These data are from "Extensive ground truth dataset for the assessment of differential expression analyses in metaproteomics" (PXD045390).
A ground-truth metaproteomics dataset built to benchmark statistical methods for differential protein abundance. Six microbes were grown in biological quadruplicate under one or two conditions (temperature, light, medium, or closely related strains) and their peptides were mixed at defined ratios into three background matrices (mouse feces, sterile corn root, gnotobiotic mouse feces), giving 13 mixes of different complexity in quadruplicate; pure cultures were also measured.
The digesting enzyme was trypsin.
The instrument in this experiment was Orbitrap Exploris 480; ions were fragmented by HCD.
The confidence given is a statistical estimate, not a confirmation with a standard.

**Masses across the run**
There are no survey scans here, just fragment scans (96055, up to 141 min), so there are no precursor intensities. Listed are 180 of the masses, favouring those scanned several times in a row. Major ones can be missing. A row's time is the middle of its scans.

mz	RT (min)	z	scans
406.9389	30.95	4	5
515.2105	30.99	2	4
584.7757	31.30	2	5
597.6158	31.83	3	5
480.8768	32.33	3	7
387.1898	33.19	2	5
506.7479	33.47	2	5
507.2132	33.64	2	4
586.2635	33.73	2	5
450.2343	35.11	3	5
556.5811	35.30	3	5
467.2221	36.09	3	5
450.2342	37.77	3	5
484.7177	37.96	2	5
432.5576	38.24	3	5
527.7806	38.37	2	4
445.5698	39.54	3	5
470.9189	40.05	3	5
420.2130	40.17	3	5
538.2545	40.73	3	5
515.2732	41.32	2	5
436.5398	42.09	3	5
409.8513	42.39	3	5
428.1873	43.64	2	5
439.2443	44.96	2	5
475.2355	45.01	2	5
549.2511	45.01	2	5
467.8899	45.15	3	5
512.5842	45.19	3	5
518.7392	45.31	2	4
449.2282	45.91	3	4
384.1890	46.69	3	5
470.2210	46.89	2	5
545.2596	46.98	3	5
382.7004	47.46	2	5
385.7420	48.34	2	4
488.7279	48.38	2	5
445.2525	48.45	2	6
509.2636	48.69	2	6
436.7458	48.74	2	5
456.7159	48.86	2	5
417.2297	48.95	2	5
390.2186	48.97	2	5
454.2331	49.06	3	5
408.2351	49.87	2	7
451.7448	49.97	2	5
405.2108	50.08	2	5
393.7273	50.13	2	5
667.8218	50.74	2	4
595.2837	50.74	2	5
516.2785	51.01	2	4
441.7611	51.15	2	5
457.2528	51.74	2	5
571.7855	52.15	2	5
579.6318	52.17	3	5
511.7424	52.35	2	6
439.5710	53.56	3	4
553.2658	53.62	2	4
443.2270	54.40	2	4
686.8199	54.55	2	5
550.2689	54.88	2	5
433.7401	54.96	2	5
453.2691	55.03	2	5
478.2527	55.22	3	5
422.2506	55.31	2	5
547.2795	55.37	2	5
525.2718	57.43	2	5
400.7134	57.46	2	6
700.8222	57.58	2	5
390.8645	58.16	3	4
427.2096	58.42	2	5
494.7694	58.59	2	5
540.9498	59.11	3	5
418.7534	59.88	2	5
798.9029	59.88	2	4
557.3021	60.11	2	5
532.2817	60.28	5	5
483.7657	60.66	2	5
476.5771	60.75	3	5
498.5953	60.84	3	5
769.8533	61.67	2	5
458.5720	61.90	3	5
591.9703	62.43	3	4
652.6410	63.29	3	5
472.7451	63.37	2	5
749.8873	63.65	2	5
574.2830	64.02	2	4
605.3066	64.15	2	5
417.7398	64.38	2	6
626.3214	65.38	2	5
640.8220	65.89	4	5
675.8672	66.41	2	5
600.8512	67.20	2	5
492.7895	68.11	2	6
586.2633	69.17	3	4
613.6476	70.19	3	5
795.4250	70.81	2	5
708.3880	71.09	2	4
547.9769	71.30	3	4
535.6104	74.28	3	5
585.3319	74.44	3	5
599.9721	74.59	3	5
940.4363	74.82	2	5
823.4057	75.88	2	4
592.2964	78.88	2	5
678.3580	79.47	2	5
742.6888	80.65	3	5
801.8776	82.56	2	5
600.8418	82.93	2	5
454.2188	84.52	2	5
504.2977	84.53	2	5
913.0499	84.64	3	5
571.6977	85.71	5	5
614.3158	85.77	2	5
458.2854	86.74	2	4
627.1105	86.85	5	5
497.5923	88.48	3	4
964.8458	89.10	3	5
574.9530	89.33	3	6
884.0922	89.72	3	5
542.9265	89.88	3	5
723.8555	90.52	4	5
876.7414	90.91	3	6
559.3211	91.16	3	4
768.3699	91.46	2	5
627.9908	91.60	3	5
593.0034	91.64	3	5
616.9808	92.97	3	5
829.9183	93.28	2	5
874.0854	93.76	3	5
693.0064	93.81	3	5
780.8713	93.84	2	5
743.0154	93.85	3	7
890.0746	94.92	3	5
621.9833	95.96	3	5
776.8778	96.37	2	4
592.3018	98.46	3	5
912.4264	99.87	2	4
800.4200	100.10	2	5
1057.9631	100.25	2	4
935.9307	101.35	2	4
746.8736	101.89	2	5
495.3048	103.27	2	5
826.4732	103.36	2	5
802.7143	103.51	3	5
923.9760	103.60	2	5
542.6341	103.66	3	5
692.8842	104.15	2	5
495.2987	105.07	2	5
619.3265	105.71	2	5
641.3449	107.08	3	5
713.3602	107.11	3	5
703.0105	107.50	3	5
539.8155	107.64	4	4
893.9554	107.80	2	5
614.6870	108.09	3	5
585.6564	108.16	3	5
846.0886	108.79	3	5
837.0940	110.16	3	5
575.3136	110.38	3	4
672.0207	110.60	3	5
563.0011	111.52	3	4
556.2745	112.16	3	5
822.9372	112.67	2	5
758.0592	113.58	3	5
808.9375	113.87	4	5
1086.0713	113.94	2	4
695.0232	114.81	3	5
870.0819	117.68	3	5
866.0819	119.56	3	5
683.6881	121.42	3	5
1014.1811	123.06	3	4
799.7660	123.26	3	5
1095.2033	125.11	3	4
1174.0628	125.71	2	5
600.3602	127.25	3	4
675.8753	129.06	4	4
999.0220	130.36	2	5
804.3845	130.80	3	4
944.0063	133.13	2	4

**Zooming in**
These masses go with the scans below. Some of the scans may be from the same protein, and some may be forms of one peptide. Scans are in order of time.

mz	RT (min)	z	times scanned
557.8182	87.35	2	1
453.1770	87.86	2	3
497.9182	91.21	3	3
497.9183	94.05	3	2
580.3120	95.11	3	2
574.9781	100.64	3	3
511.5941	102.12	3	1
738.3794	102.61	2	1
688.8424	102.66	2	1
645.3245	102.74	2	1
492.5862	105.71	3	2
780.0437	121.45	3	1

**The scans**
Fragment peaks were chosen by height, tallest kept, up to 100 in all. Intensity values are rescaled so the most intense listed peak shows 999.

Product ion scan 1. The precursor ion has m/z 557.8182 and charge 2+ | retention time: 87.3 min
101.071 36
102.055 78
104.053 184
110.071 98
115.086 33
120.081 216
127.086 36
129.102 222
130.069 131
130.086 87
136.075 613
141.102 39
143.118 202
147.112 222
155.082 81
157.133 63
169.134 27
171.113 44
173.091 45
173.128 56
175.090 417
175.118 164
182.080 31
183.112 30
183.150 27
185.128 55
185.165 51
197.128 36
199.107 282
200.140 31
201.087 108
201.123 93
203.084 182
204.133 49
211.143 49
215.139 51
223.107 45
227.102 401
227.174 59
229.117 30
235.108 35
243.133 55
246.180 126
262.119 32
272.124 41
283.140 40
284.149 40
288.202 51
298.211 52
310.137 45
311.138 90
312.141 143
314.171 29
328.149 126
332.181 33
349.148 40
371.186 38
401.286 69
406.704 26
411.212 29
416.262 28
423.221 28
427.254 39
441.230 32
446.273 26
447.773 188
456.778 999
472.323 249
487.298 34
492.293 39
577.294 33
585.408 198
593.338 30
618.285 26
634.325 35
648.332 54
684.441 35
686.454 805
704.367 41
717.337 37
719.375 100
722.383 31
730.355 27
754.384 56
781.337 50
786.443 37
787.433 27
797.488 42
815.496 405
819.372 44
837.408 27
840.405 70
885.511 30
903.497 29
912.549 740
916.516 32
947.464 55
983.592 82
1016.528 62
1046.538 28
Peak identities:
175.12  y(1) +R
288.20  y(2) +I
401.29  y(3) +L
472.32  y(4) +A
585.41  y(5) +L
686.45  y(6) +T
815.50  y(7) +E
912.55  y(8) +P
456.78  y(8)^2+
983.59  y(9) +A
492.29  y(9)^2+
203.08  b(2) +MA
797.49  y(7)-H2O
447.77  y(8)-H2O^2+
175.09  a(2)
157.13  LA-CO internal
185.13  LA internal
197.13  TL-H2O internal
199.11  PE-CO internal
215.14  TL internal
227.10  PE internal
227.17  LI internal
298.21  LAL internal
310.14  PET-H2O internal
328.15  PET internal
441.23  PETL internal
102.06  E immonium
104.05  M immonium
Top candidate: MAPETLALIR - firm, 99%
Another precursor seems to contribute: LSNM[+15.9949]HGLAIAAEMLGK [z=3] - y(1) 147.11, b(2) 201.12, y(2) 204.13, y(6) 648.33, y(7) 719.38, b(8) 840.41, y(9) 903.50

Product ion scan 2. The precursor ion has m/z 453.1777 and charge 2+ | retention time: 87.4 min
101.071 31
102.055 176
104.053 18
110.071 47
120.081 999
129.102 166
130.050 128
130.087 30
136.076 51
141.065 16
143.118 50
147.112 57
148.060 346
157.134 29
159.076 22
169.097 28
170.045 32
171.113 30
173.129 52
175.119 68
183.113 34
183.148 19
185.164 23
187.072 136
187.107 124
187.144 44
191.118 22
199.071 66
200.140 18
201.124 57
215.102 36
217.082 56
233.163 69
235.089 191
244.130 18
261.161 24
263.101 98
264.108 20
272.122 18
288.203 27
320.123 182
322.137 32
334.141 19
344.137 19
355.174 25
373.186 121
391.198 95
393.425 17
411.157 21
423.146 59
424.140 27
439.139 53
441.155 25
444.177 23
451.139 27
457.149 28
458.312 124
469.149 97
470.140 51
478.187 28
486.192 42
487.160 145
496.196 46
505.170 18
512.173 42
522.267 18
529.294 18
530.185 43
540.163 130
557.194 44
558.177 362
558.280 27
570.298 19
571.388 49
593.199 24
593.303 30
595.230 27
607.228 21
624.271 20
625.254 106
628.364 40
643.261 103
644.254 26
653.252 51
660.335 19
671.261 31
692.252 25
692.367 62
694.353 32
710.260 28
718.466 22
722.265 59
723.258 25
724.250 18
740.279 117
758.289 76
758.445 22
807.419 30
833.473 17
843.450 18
Peak identities:
148.06  y(1) +E
235.09  y(2) +S
487.16  y(4) +D[+23.9581]I
263.10  b(2) +FD
320.12  b(3) +G
558.18  b(5) +VD[+23.9581]
671.26  b(6) +I
758.29  b(7) +S
130.05  y(1)-H2O
217.08  y(2)-H2O
469.15  y(4)-H2O
540.16  b(5)-H2O
653.25  b(6)-H2O
740.28  b(7)-H2O
530.19  a(5)
643.26  a(6)
173.13  IS-CO internal
183.11  IS-H2O internal
201.12  IS internal
272.12  DGV internal
102.06  E immonium
120.08  F immonium
Top candidate: FDGVDISE with an aluminium ion in place of three protons (+23.958 Da); the site is not settled - good, 90%

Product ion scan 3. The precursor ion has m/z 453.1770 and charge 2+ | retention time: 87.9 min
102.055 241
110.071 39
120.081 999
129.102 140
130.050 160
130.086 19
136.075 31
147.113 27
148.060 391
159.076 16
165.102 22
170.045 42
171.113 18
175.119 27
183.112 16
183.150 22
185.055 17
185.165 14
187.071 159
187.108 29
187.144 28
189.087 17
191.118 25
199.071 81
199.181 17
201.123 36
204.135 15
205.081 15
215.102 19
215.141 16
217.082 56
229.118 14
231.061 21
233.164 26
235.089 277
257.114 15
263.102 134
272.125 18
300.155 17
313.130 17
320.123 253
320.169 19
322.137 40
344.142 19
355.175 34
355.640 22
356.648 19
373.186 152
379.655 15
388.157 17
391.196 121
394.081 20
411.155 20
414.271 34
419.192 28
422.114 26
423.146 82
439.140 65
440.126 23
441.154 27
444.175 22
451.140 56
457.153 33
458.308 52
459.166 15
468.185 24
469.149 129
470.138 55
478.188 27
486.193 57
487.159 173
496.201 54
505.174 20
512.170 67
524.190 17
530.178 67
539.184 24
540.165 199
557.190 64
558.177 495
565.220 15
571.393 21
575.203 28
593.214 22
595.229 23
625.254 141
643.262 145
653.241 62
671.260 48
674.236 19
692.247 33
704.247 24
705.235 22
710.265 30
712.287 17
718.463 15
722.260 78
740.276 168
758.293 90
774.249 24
Same precursor as scan 2 and at about the same time. Shared peaks include that scan's b(2), b(3), b(5), b(6), b(7), y(1), y(2) and y(4).
Peak identities:
148.06  y(1) +E
235.09  y(2) +S
487.16  y(4) +D[+23.9581]I
263.10  b(2) +FD
320.12  b(3) +G
419.19  b(4) +V
558.18  b(5) +D[+23.9581]
671.26  b(6) +I
758.29  b(7) +S
130.05  y(1)-H2O
217.08  y(2)-H2O
469.15  y(4)-H2O
540.17  b(5)-H2O
740.28  b(7)-H2O
391.20  a(4)
530.18  a(5)
643.26  a(6)
444.18  p-H2O^2+
183.11  IS-H2O internal
201.12  IS internal
272.13  DGV internal
102.06  E immonium
120.08  F immonium
Top candidate: FDGVDISE with an aluminium ion in place of three protons (+23.958 Da) (unlocalised) - good, 90%

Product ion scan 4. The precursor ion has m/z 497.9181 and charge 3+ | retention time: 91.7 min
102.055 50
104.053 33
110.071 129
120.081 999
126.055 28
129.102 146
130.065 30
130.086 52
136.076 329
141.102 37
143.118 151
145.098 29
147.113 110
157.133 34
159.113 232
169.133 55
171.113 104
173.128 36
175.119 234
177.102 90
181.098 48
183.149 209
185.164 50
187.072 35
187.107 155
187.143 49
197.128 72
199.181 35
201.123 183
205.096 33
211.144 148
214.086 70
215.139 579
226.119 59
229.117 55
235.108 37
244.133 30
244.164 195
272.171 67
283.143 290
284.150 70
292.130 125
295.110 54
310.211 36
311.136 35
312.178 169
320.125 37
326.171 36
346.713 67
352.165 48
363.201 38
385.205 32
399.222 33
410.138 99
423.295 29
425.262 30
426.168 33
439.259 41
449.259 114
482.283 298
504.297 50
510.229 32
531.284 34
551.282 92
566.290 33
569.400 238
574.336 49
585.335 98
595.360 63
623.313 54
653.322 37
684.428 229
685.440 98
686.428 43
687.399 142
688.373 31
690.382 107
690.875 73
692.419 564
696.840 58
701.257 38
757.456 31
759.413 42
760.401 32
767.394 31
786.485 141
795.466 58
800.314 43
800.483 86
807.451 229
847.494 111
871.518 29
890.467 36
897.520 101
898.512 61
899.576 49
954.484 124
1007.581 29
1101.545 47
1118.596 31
Peak identities:
175.12  y(1) +R
312.18  y(2) +H
425.26  y(3) +I
482.28  y(4) +G
595.36  y(5) +L
692.42  y(6) +P
346.71  y(6)^2+
807.45  y(7) +D
954.48  y(8) +M[+15.9949]
1101.55  y(9) +F
551.28  y(9)^2+
653.32  y(11)^2+ +GF
696.84  y(12)^2+ +S
187.11  b(2) +VS
244.13  b(3) +G
226.12  b(3)-H2O
159.11  a(2)
292.13  SGF internal
326.17  DPL internal
352.17  GFF internal
410.14  FM[+15.9949]D internal
104.05  M immonium
110.07  H immonium
120.08  F immonium
Top candidate: VSGFFM[+15.9949]DPLGIHR - firm, 99%
Another precursor seems to contribute: FYDPLLVK [z=2] - y(1) 147.11, b(2) 311.14, b(3) 426.17, y(5) 569.40, y(6) 684.43, y(7) 847.49

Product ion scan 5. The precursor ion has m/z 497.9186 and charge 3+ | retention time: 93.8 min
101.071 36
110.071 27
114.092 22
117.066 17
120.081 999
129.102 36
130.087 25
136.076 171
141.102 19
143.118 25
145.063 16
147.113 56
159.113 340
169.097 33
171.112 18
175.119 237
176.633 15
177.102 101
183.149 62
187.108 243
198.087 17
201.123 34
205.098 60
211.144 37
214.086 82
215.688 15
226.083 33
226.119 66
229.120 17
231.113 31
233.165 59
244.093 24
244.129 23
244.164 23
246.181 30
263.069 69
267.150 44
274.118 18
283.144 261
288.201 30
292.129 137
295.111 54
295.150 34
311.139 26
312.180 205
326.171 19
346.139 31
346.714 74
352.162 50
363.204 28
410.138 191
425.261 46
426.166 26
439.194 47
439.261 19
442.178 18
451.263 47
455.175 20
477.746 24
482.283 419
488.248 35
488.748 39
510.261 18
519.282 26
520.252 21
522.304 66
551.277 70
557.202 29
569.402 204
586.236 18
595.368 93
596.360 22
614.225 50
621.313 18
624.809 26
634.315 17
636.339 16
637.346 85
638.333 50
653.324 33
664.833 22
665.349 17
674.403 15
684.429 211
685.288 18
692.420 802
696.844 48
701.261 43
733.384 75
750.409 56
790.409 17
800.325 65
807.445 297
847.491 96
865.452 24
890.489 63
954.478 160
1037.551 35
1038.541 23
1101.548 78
The same precursor as scan 4, but 2 min later. The peaks in common include that scan's y(6), y(6)^2+, y(7), y(8), y(9), y(9)^2+, y(11)^2+ and y(12)^2+.
Peak identities:
175.12  y(1) +R
312.18  y(2) +H
425.26  y(3) +I
482.28  y(4) +G
595.37  y(5) +L
692.42  y(6) +P
346.71  y(6)^2+
807.45  y(7) +D
954.48  y(8) +M[+15.9949]
477.75  y(8)^2+
1101.55  y(9) +F
551.28  y(9)^2+
624.81  y(10)^2+ +F
653.32  y(11)^2+ +G
696.84  y(12)^2+ +S
187.11  b(2) +VS
244.13  b(3) +G
800.33  b(7)
295.15  y(2)-NH3
890.49  y(8)-CH4SO
1037.55  y(9)-CH4SO
519.28  y(9)-CH4SO^2+
169.10  b(2)-H2O
226.12  b(3)-H2O
520.25  b(5)-H2O
159.11  a(2)
143.12  LG-CO internal
171.11  LG internal
177.10  GF-CO internal
183.15  PL-CO internal
205.10  GF internal
211.14  PL internal
263.07  M[+15.9949]D internal
274.12  SGF-H2O internal
292.13  SGF internal
295.11  FM[+15.9949] internal
326.17  DPL internal
352.16  GFF internal
410.14  FM[+15.9949]D internal
439.19  SGFF internal
442.18  FFM[+15.9949] internal
557.20  FFM[+15.9949]D internal
110.07  H immonium
120.08  F immonium
Top candidate: VSGFFM[+15.9949]DPLGIHR - firm, 99%
Another precursor seems to contribute: FYDPLLVK [z=2] - y(1) 147.11, y(2) 246.18, b(2) 311.14, b(3) 426.17, y(5) 569.40, y(6) 684.43, y(7) 847.49

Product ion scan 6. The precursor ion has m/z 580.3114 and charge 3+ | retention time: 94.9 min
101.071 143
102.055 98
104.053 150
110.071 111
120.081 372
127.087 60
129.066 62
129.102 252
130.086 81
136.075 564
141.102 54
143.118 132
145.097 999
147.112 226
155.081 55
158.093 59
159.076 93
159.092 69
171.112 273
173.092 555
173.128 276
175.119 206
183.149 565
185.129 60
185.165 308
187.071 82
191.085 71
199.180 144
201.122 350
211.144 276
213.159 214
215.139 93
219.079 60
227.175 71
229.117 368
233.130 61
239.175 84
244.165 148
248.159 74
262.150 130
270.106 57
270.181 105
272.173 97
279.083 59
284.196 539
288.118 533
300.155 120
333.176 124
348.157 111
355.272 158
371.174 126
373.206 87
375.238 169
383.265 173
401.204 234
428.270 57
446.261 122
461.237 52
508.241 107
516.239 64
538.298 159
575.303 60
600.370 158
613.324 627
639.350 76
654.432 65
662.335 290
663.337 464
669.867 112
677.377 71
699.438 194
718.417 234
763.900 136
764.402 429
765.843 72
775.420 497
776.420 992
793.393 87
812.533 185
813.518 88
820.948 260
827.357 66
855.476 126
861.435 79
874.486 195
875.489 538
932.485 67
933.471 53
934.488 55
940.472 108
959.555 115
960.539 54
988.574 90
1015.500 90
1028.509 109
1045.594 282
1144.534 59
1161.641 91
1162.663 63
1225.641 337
Peak identities:
147.11  y(1) +K
248.16  y(2) +T
718.42  y(6)
855.48  y(7) +H
1015.50  y(8) +C[+57.0215]
1225.64  y(10) +PL
613.32  y(10)^2+
669.87  y(11)^2+ +I
173.09  b(2) +TA
288.12  b(3) +D
401.20  b(4) +L
129.10  y(1)-H2O
130.09  y(1)-NH3
1161.64  y(10)-CH4SO
155.08  b(2)-H2O
270.11  b(3)-H2O
145.10  a(2)
373.21  a(4)
300.16  ADL internal
371.17  PLC[+57.0215] internal
104.05  M immonium
110.07  H immonium
Top candidate: TADLIPLC[+57.0215]HPLM[+15.9949]LTK - firm, 99%
Another precursor seems to contribute: LGLVLSEIGEK [z=2] - b(2) 171.11, b(3) 284.20, y(3) 333.18, b(4) 383.27, y(4) 446.26, y(5) 575.30, y(6) 662.34, y(7) 775.42, y(8) 874.49

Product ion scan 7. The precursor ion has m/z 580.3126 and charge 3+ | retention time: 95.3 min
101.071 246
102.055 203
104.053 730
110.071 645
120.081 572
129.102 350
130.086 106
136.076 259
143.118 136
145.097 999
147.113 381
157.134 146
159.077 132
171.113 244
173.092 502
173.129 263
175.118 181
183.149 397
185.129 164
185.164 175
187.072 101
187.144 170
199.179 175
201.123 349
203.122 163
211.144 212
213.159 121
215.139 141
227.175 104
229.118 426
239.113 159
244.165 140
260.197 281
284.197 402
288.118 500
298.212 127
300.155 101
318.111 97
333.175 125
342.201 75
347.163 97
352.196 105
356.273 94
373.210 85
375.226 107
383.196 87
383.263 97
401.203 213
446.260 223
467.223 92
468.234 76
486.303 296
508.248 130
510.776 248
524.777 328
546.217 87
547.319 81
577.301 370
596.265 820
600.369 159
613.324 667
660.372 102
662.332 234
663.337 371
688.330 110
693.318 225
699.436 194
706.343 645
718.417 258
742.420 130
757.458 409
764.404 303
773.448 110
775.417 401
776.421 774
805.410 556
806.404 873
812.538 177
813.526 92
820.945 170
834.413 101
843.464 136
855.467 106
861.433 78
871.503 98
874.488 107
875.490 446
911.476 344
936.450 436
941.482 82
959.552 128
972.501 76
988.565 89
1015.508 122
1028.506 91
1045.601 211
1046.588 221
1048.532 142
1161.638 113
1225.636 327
The same precursor as scan 6 and at about the same time. Recurring here: that scan's b(3), b(4), y(1), y(6), y(7), y(8), y(10) and y(10)^2+.
Peak identities:
147.11  y(1) +K
718.42  y(6)
855.47  y(7) +H
1015.51  y(8) +C[+57.0215]
508.25  y(8)^2+
1225.64  y(10) +PL
613.32  y(10)^2+
173.09  b(2) +TA
288.12  b(3) +D
401.20  b(4) +L
129.10  y(1)-H2O
130.09  y(1)-NH3
1161.64  y(10)-CH4SO
775.42  y(13)-NH3^2+
383.20  b(4)-H2O
145.10  a(2)
373.21  a(4)
300.16  ADL internal
342.20  DLI internal
104.05  M immonium
110.07  H immonium
Top candidate: TADLIPLC[+57.0215]HPLM[+15.9949]LTK - firm, 98%
Another precursor seems to contribute: THIDEPLMVEMADIK [z=3] - b(2) 239.11, y(2) 260.20, b(3) 352.20, y(3) 375.23, y(4) 446.26, b(4) 467.22, y(5) 577.30, b(5) 596.27, b(6) 693.32, y(6) 706.34, y(7) 805.41, b(7) 806.40, y(8) 936.45

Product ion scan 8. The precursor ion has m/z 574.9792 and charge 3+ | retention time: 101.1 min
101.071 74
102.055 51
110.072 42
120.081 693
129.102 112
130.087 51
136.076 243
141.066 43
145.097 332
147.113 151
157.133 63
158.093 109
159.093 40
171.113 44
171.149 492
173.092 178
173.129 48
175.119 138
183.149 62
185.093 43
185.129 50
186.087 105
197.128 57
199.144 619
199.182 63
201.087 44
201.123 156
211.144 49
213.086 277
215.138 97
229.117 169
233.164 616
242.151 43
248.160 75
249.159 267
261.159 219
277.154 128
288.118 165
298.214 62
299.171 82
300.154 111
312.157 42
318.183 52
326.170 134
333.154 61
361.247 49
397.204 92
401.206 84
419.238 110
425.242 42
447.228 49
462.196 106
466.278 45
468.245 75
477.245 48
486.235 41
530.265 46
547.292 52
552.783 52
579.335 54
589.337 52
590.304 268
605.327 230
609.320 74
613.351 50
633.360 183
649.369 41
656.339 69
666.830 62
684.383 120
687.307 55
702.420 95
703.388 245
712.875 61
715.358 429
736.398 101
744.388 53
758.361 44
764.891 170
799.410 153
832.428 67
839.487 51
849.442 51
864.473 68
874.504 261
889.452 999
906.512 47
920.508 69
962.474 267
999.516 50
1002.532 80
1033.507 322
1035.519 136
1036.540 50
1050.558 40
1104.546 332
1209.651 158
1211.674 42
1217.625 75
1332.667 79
Relative to scan 6, this peptide measures about 16.00 Da lighter. Recurring here: that scan's b(2), b(3), b(4), y(1) and y(2). Shifted by that mass, divided by the ion's charge: scan 6's y(6) to 702.42, y(7) to 839.49, y(8) to 999.52, y(10) to 1209.65, y(10)^2+ to 605.33.
Peak identities:
147.11  y(1) +K
248.16  y(2) +T
361.25  y(3) +L
702.42  y(6) +PLM
839.49  y(7) +H
999.52  y(8) +C[+57.0215]
1209.65  y(10) +PL
605.33  y(10)^2+
173.09  b(2) +TA
288.12  b(3) +D
401.21  b(4) +L
129.10  y(1)-H2O
130.09  y(1)-NH3
145.10  a(2)
110.07  H immonium
Top candidate: TADLIPLC[+57.0215]HPLMLTK - good, 90%

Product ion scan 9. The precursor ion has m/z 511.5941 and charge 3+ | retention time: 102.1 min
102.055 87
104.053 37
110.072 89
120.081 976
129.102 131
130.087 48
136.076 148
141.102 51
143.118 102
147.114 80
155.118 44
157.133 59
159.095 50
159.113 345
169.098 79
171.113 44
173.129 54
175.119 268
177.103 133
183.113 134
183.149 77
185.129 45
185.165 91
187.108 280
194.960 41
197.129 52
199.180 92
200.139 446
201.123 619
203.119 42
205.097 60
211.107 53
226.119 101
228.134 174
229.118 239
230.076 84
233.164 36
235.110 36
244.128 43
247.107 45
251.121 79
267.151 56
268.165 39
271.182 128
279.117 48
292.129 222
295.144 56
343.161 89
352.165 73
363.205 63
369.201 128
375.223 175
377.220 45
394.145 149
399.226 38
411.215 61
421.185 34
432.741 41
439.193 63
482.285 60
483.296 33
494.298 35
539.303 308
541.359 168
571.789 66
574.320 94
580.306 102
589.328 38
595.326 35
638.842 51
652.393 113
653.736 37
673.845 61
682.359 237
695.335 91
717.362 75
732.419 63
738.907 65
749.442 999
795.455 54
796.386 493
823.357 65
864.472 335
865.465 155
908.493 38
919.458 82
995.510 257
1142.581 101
Compared with scan 5, this peptide measures about 41.03 Da heavier. Recurring here: scan 5's b(2), b(3) and y(1). Shifted by that mass, divided by the ion's charge: that scan's y(8) to 995.51, y(9) to 1142.58, y(9)^2+ to 571.79, y(11)^2+ to 673.85, y(12)^2+ to 717.36.
Peak identities:
175.12  y(1) +R
369.20  y(2) +H[+57.0215]
482.29  y(3) +I
539.30  y(4) +G
652.39  y(5) +L
749.44  y(6) +P
375.22  y(6)^2+
864.47  y(7) +D
432.74  y(7)^2+
995.51  y(8) +M
1142.58  y(9) +F
571.79  y(9)^2+
673.85  y(11)^2+ +GF
717.36  y(12)^2+ +S
187.11  b(2) +VS
244.13  b(3) +G
732.42  y(6)-NH3
169.10  b(2)-H2O
226.12  b(3)-H2O
159.11  a(2)
143.12  LG-CO internal
171.11  LG internal
177.10  GF-CO internal
205.10  GF internal
251.12  FM-CO internal
267.15  FF-CO internal
268.17  PLG internal
279.12  FM internal
292.13  SGF internal
295.14  FF internal
352.17  GFF internal
394.15  FMD internal
104.05  M immonium
110.07  H immonium
120.08  F immonium
Top candidate: VSGFFMDPLGIH[+57.0215]R - good, 90%

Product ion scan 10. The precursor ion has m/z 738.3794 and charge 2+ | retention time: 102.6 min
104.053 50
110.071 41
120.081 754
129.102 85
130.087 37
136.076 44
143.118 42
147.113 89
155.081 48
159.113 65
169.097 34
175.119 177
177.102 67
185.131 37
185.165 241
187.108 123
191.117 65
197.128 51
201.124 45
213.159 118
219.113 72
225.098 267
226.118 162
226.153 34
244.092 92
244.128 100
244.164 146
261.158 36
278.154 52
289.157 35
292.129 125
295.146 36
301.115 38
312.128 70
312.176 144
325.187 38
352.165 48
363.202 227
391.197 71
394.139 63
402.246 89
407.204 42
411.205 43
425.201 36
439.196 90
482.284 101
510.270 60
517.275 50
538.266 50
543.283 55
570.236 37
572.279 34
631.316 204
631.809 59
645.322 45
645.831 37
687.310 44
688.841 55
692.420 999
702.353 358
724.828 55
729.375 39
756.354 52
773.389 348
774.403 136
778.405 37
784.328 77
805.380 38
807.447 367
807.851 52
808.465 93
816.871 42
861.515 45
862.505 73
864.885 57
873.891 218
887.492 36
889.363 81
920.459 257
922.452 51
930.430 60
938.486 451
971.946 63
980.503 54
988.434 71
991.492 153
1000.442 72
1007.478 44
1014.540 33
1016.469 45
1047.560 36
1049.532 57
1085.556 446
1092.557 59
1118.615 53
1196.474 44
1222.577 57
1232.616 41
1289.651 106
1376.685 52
Against scan 9, the neutral mass is about 57.02 Da lighter. The peaks in common include scan 9's b(2), b(3) and y(1). Moved by the same mass: scan 9's y(2) to 312.18, y(4) to 482.28, y(6) to 692.42, y(7) to 807.45, y(8) to 938.49.
Peak identities:
175.12  y(1) +R
312.18  y(2) +H
482.28  y(4) +GI
692.42  y(6) +PL
807.45  y(7) +D
938.49  y(8) +M
1085.56  y(9) +F
543.28  y(9)^2+
1232.62  y(10) +F
1289.65  y(11) +G
645.32  y(11)^2+
1376.69  y(12) +S
688.84  y(12)^2+
187.11  b(2) +VS
244.13  b(3) +G
391.20  b(4) +F
538.27  b(5) +F
784.33  b(7) +MD
169.10  b(2)-H2O
226.12  b(3)-H2O
159.11  a(2)
363.20  a(4)
510.27  a(5)
729.38  p-H2O^2+
292.13  SGF internal
295.15  FF internal
352.17  GFF internal
439.20  SGFF internal
104.05  M immonium
110.07  H immonium
120.08  F immonium
Top candidate: VSGFFMDPLGIHR - firm, 99%
Another precursor seems to contribute: SHSLFDSDVPHPEPSNLTAFAANDLNR [z=4] - b(2) 225.10, b(3) 312.13, y(3) 402.25, y(4) 517.28, b(5) 572.28, y(5) 631.32, b(6) 687.31, y(6) 702.35, y(7) 773.39, b(8) 889.36, y(8) 920.46, b(9) 988.43, y(9) 991.49

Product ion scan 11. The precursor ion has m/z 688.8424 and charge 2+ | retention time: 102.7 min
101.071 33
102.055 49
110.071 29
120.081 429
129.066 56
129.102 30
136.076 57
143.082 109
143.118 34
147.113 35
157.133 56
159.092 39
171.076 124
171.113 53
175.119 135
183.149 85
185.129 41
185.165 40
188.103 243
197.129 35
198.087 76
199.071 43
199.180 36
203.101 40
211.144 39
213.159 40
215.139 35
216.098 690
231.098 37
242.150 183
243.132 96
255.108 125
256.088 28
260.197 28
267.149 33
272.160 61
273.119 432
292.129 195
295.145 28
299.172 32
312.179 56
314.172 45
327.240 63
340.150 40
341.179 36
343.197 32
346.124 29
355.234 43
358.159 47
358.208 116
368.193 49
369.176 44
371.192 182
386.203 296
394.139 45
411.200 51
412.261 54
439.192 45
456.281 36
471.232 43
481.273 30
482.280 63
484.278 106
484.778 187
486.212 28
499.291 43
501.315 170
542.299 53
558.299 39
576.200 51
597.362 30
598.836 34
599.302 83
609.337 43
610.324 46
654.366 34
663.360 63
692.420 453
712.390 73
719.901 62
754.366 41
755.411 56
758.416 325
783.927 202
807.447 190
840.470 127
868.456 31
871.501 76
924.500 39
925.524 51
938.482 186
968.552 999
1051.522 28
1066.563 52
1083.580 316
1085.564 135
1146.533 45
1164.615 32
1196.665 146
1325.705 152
Against scan 10, this peptide measures about 99.07 Da lighter. Shared peaks include that scan's y(1), y(2), y(4), y(6), y(7), y(8) and y(9). Shifted by that mass: that scan's b(4) to 292.13 (b(3) here), b(5) to 439.19 (b(4) here).
Peak identities:
175.12  y(1) +R
312.18  y(2) +H
482.28  y(4) +GI
692.42  y(6) +PL
807.45  y(7) +D
938.48  y(8) +M
1085.56  y(9) +F
292.13  b(3) +SGF
439.19  b(4) +F
411.20  a(4)
110.07  H immonium
120.08  F immonium
Top candidate: SGFFMDPLGIHR - firm, 99%

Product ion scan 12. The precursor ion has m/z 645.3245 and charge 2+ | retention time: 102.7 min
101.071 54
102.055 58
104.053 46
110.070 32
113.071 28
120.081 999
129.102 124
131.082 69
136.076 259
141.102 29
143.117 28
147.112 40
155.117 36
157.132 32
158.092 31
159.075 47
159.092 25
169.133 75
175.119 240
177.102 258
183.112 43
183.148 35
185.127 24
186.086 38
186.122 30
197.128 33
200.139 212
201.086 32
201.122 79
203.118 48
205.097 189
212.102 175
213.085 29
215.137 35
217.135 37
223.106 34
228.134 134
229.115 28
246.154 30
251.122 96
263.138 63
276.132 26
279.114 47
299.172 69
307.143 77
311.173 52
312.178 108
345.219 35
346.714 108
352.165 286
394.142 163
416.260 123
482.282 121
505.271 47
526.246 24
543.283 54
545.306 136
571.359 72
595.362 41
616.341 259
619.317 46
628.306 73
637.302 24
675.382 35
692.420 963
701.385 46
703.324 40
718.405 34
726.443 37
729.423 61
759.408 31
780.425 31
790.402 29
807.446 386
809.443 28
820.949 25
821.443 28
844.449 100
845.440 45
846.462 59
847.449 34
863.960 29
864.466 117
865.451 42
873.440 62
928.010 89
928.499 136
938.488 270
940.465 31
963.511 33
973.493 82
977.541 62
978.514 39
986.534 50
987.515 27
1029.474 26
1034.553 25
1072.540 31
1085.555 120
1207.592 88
Relative to scan 11, this peptide measures about 87.04 Da lighter. The peaks in common include that scan's y(1), y(2), y(4), y(6), y(7), y(8) and y(9). Moved by the same mass: scan 11's b(3) to 205.10 (b(2) here), b(4) to 352.17 (b(3) here).
Peak identities:
175.12  y(1) +R
312.18  y(2) +H
482.28  y(4) +GI
595.36  y(5) +L
692.42  y(6) +P
346.71  y(6)^2+
807.45  y(7) +D
938.49  y(8) +M
1085.56  y(9) +F
543.28  y(9)^2+
205.10  b(2) +GF
352.17  b(3) +F
158.09  y(1)-NH3
177.10  a(2)
213.09  DP internal
251.12  FM-CO internal
279.11  FM internal
394.14  FMD internal
104.05  M immonium
110.07  H immonium
120.08  F immonium
Top candidate: GFFMDPLGIHR - firm, 99%

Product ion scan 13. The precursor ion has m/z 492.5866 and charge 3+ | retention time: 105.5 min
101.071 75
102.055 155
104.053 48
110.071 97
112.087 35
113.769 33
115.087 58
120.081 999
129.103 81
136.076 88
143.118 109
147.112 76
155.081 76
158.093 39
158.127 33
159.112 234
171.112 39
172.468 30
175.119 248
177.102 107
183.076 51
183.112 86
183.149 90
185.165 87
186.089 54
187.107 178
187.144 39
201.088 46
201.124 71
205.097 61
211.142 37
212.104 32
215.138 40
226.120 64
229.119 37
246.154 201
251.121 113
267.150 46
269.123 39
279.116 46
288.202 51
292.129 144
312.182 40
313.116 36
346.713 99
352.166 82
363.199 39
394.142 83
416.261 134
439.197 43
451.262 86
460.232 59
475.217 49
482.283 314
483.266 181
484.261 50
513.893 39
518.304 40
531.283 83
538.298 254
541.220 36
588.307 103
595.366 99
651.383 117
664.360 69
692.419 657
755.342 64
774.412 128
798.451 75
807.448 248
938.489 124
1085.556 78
Same neutral mass as scan 10, in a different charge state, but 3 min later. Shared peaks include scan 10's b(2), y(1), y(4), y(6), y(7), y(8) and y(9).
Peak identities:
175.12  y(1) +R
482.28  y(4) +GIH
595.37  y(5) +L
692.42  y(6) +P
346.71  y(6)^2+
807.45  y(7) +D
938.49  y(8) +M
1085.56  y(9) +F
187.11  b(2) +VS
158.09  y(1)-NH3
226.12  b(3)-H2O
159.11  a(2)
143.12  LG-CO internal
171.11  LG internal
177.10  GF-CO internal
183.15  PL-CO internal
205.10  GF internal
211.14  PL internal
251.12  FM-CO internal
279.12  FM internal
292.13  SGF internal
352.17  GFF internal
394.14  FMD internal
439.20  SGFF internal
518.30  PLGIH internal
104.05  M immonium
110.07  H immonium
112.09  R-NH3 immonium
120.08  F immonium
Top candidate: VSGFFMDPLGIHR - firm, 99%

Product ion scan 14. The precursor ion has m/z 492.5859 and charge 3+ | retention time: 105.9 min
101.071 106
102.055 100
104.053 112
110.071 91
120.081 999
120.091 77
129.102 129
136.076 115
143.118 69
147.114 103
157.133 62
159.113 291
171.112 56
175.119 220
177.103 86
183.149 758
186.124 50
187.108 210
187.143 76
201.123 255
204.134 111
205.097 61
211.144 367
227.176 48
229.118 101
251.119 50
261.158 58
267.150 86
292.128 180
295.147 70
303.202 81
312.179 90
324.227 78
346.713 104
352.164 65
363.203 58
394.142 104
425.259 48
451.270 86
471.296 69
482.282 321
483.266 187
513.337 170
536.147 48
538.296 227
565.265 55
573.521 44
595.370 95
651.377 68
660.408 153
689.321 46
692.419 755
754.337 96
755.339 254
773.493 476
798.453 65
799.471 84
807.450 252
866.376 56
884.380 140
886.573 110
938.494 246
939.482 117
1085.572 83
The same precursor as scan 13 and at about the same time. Shared peaks include scan 13's y(1), y(4), y(5), y(6), y(6)^2+, y(7), y(8) and y(9).
Peak identities:
175.12  y(1) +R
312.18  y(2) +H
425.26  y(3) +I
482.28  y(4) +G
595.37  y(5) +L
692.42  y(6) +P
346.71  y(6)^2+
807.45  y(7) +D
938.49  y(8) +M
1085.57  y(9) +F
187.11  b(2) +VS
295.15  y(2)-NH3
159.11  a(2)
292.13  SGF internal
352.16  GFF internal
394.14  FMD internal
104.05  M immonium
110.07  H immonium
120.08  F immonium
Top candidate: VSGFFMDPLGIHR - firm, 99%

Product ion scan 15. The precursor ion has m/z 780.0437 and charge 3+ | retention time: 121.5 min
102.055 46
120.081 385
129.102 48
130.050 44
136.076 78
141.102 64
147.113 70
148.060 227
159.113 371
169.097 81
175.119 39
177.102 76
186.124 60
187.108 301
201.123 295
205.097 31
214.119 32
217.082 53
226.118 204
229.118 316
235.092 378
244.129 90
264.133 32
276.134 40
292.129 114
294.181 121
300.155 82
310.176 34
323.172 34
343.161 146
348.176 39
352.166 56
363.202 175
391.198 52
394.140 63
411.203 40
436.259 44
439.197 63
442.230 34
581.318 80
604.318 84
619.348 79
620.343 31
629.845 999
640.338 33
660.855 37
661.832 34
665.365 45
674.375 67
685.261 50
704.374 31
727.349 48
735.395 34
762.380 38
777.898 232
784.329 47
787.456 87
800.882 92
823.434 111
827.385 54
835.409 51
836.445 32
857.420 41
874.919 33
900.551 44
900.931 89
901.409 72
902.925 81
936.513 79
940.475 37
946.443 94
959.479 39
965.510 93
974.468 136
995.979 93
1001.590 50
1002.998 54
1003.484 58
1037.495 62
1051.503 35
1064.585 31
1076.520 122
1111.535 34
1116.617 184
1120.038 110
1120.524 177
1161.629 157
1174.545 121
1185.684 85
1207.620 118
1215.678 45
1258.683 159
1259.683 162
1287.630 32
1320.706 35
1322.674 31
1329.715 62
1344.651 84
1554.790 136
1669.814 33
Against scan 9, the neutral mass is about 805.35 Da heavier. The peaks in common include scan 9's b(2) and b(3). Shifted by that mass, divided by the ion's charge: scan 9's y(2) to 1174.55 (y(10) here), y(3) to 1287.63 (y(11) here), y(4) to 1344.65 (y(12) here), y(6) to 1554.79 (y(14) here), y(6)^2+ to 777.90 (y(14)^2+ here).
Peak identities:
148.06  y(1) +E
235.09  y(2) +S
348.18  y(3) +I
1037.50  y(9)
1174.55  y(10) +H
1287.63  y(11) +I
1344.65  y(12) +G
1554.79  y(14) +PL
777.90  y(14)^2+
1669.81  y(15) +D
835.41  y(15)^2+
900.93  y(16)^2+ +M
974.47  y(17)^2+ +F
1076.52  y(19)^2+ +GF
1120.04  y(20)^2+ +S
187.11  b(2) +VS
244.13  b(3) +G
391.20  b(4) +F
784.33  b(7) +FMD
995.98  b(18)^2+
130.05  y(1)-H2O
217.08  y(2)-H2O
169.10  b(2)-H2O
226.12  b(3)-H2O
159.11  a(2)
363.20  a(4)
292.13  SGF internal
352.17  GFF internal
394.14  FMD internal
439.20  SGFF internal
102.06  E immonium
120.08  F immonium
Top candidate: VSGFFMDPLGIHRFDGVDISE - firm, 99%
Another precursor seems to contribute: DLAPPQIGFPVEFK [z=2] - y(1) 147.11, b(2) 229.12, y(2) 294.18, b(3) 300.16, y(5) 619.35, y(7) 823.43, y(8) 936.51, y(10) 1161.63, y(11) 1258.68, y(12) 1329.72

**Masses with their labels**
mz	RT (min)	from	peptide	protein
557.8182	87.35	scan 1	MAPETLALIR	moaC
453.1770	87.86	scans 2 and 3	FDGVDISE + an aluminium ion in place of three protons (+23.958 Da) (site open)	dppA
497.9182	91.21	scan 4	VSGFFM[+15.9949]DPLGIHR	dppA
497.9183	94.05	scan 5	VSGFFM[+15.9949]DPLGIHR	dppA
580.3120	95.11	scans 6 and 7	TADLIPLC[+57.0215]HPLM[+15.9949]LTK	moaC
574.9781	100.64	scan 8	TADLIPLC[+57.0215]HPLMLTK	moaC
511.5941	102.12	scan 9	VSGFFMDPLGIH[+57.0215]R	dppA
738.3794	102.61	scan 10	VSGFFMDPLGIHR	dppA
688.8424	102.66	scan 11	SGFFMDPLGIHR	dppA
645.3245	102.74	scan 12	GFFMDPLGIHR	dppA
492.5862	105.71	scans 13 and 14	VSGFFMDPLGIHR	dppA
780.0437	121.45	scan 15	VSGFFMDPLGIHRFDGVDISE	dppA

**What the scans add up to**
- Scans 1, 6, 7 and 8: 2 peptides of Cyclic pyranopterin monophosphate synthase (moaC, Q1MGE0, Rhizobium johnstonii). These scans cover residues 40-49 and 73-87 of its 165 residues.
- Scans 2, 3, 4, 5, 9, 10, 11, 12, 13, 14 and 15: 5 peptides of Dipeptide binding component of ABC transporter (dppA, Q1ML81, Rhizobium johnstonii). These scans cover residues 511-531 of its 531 residues.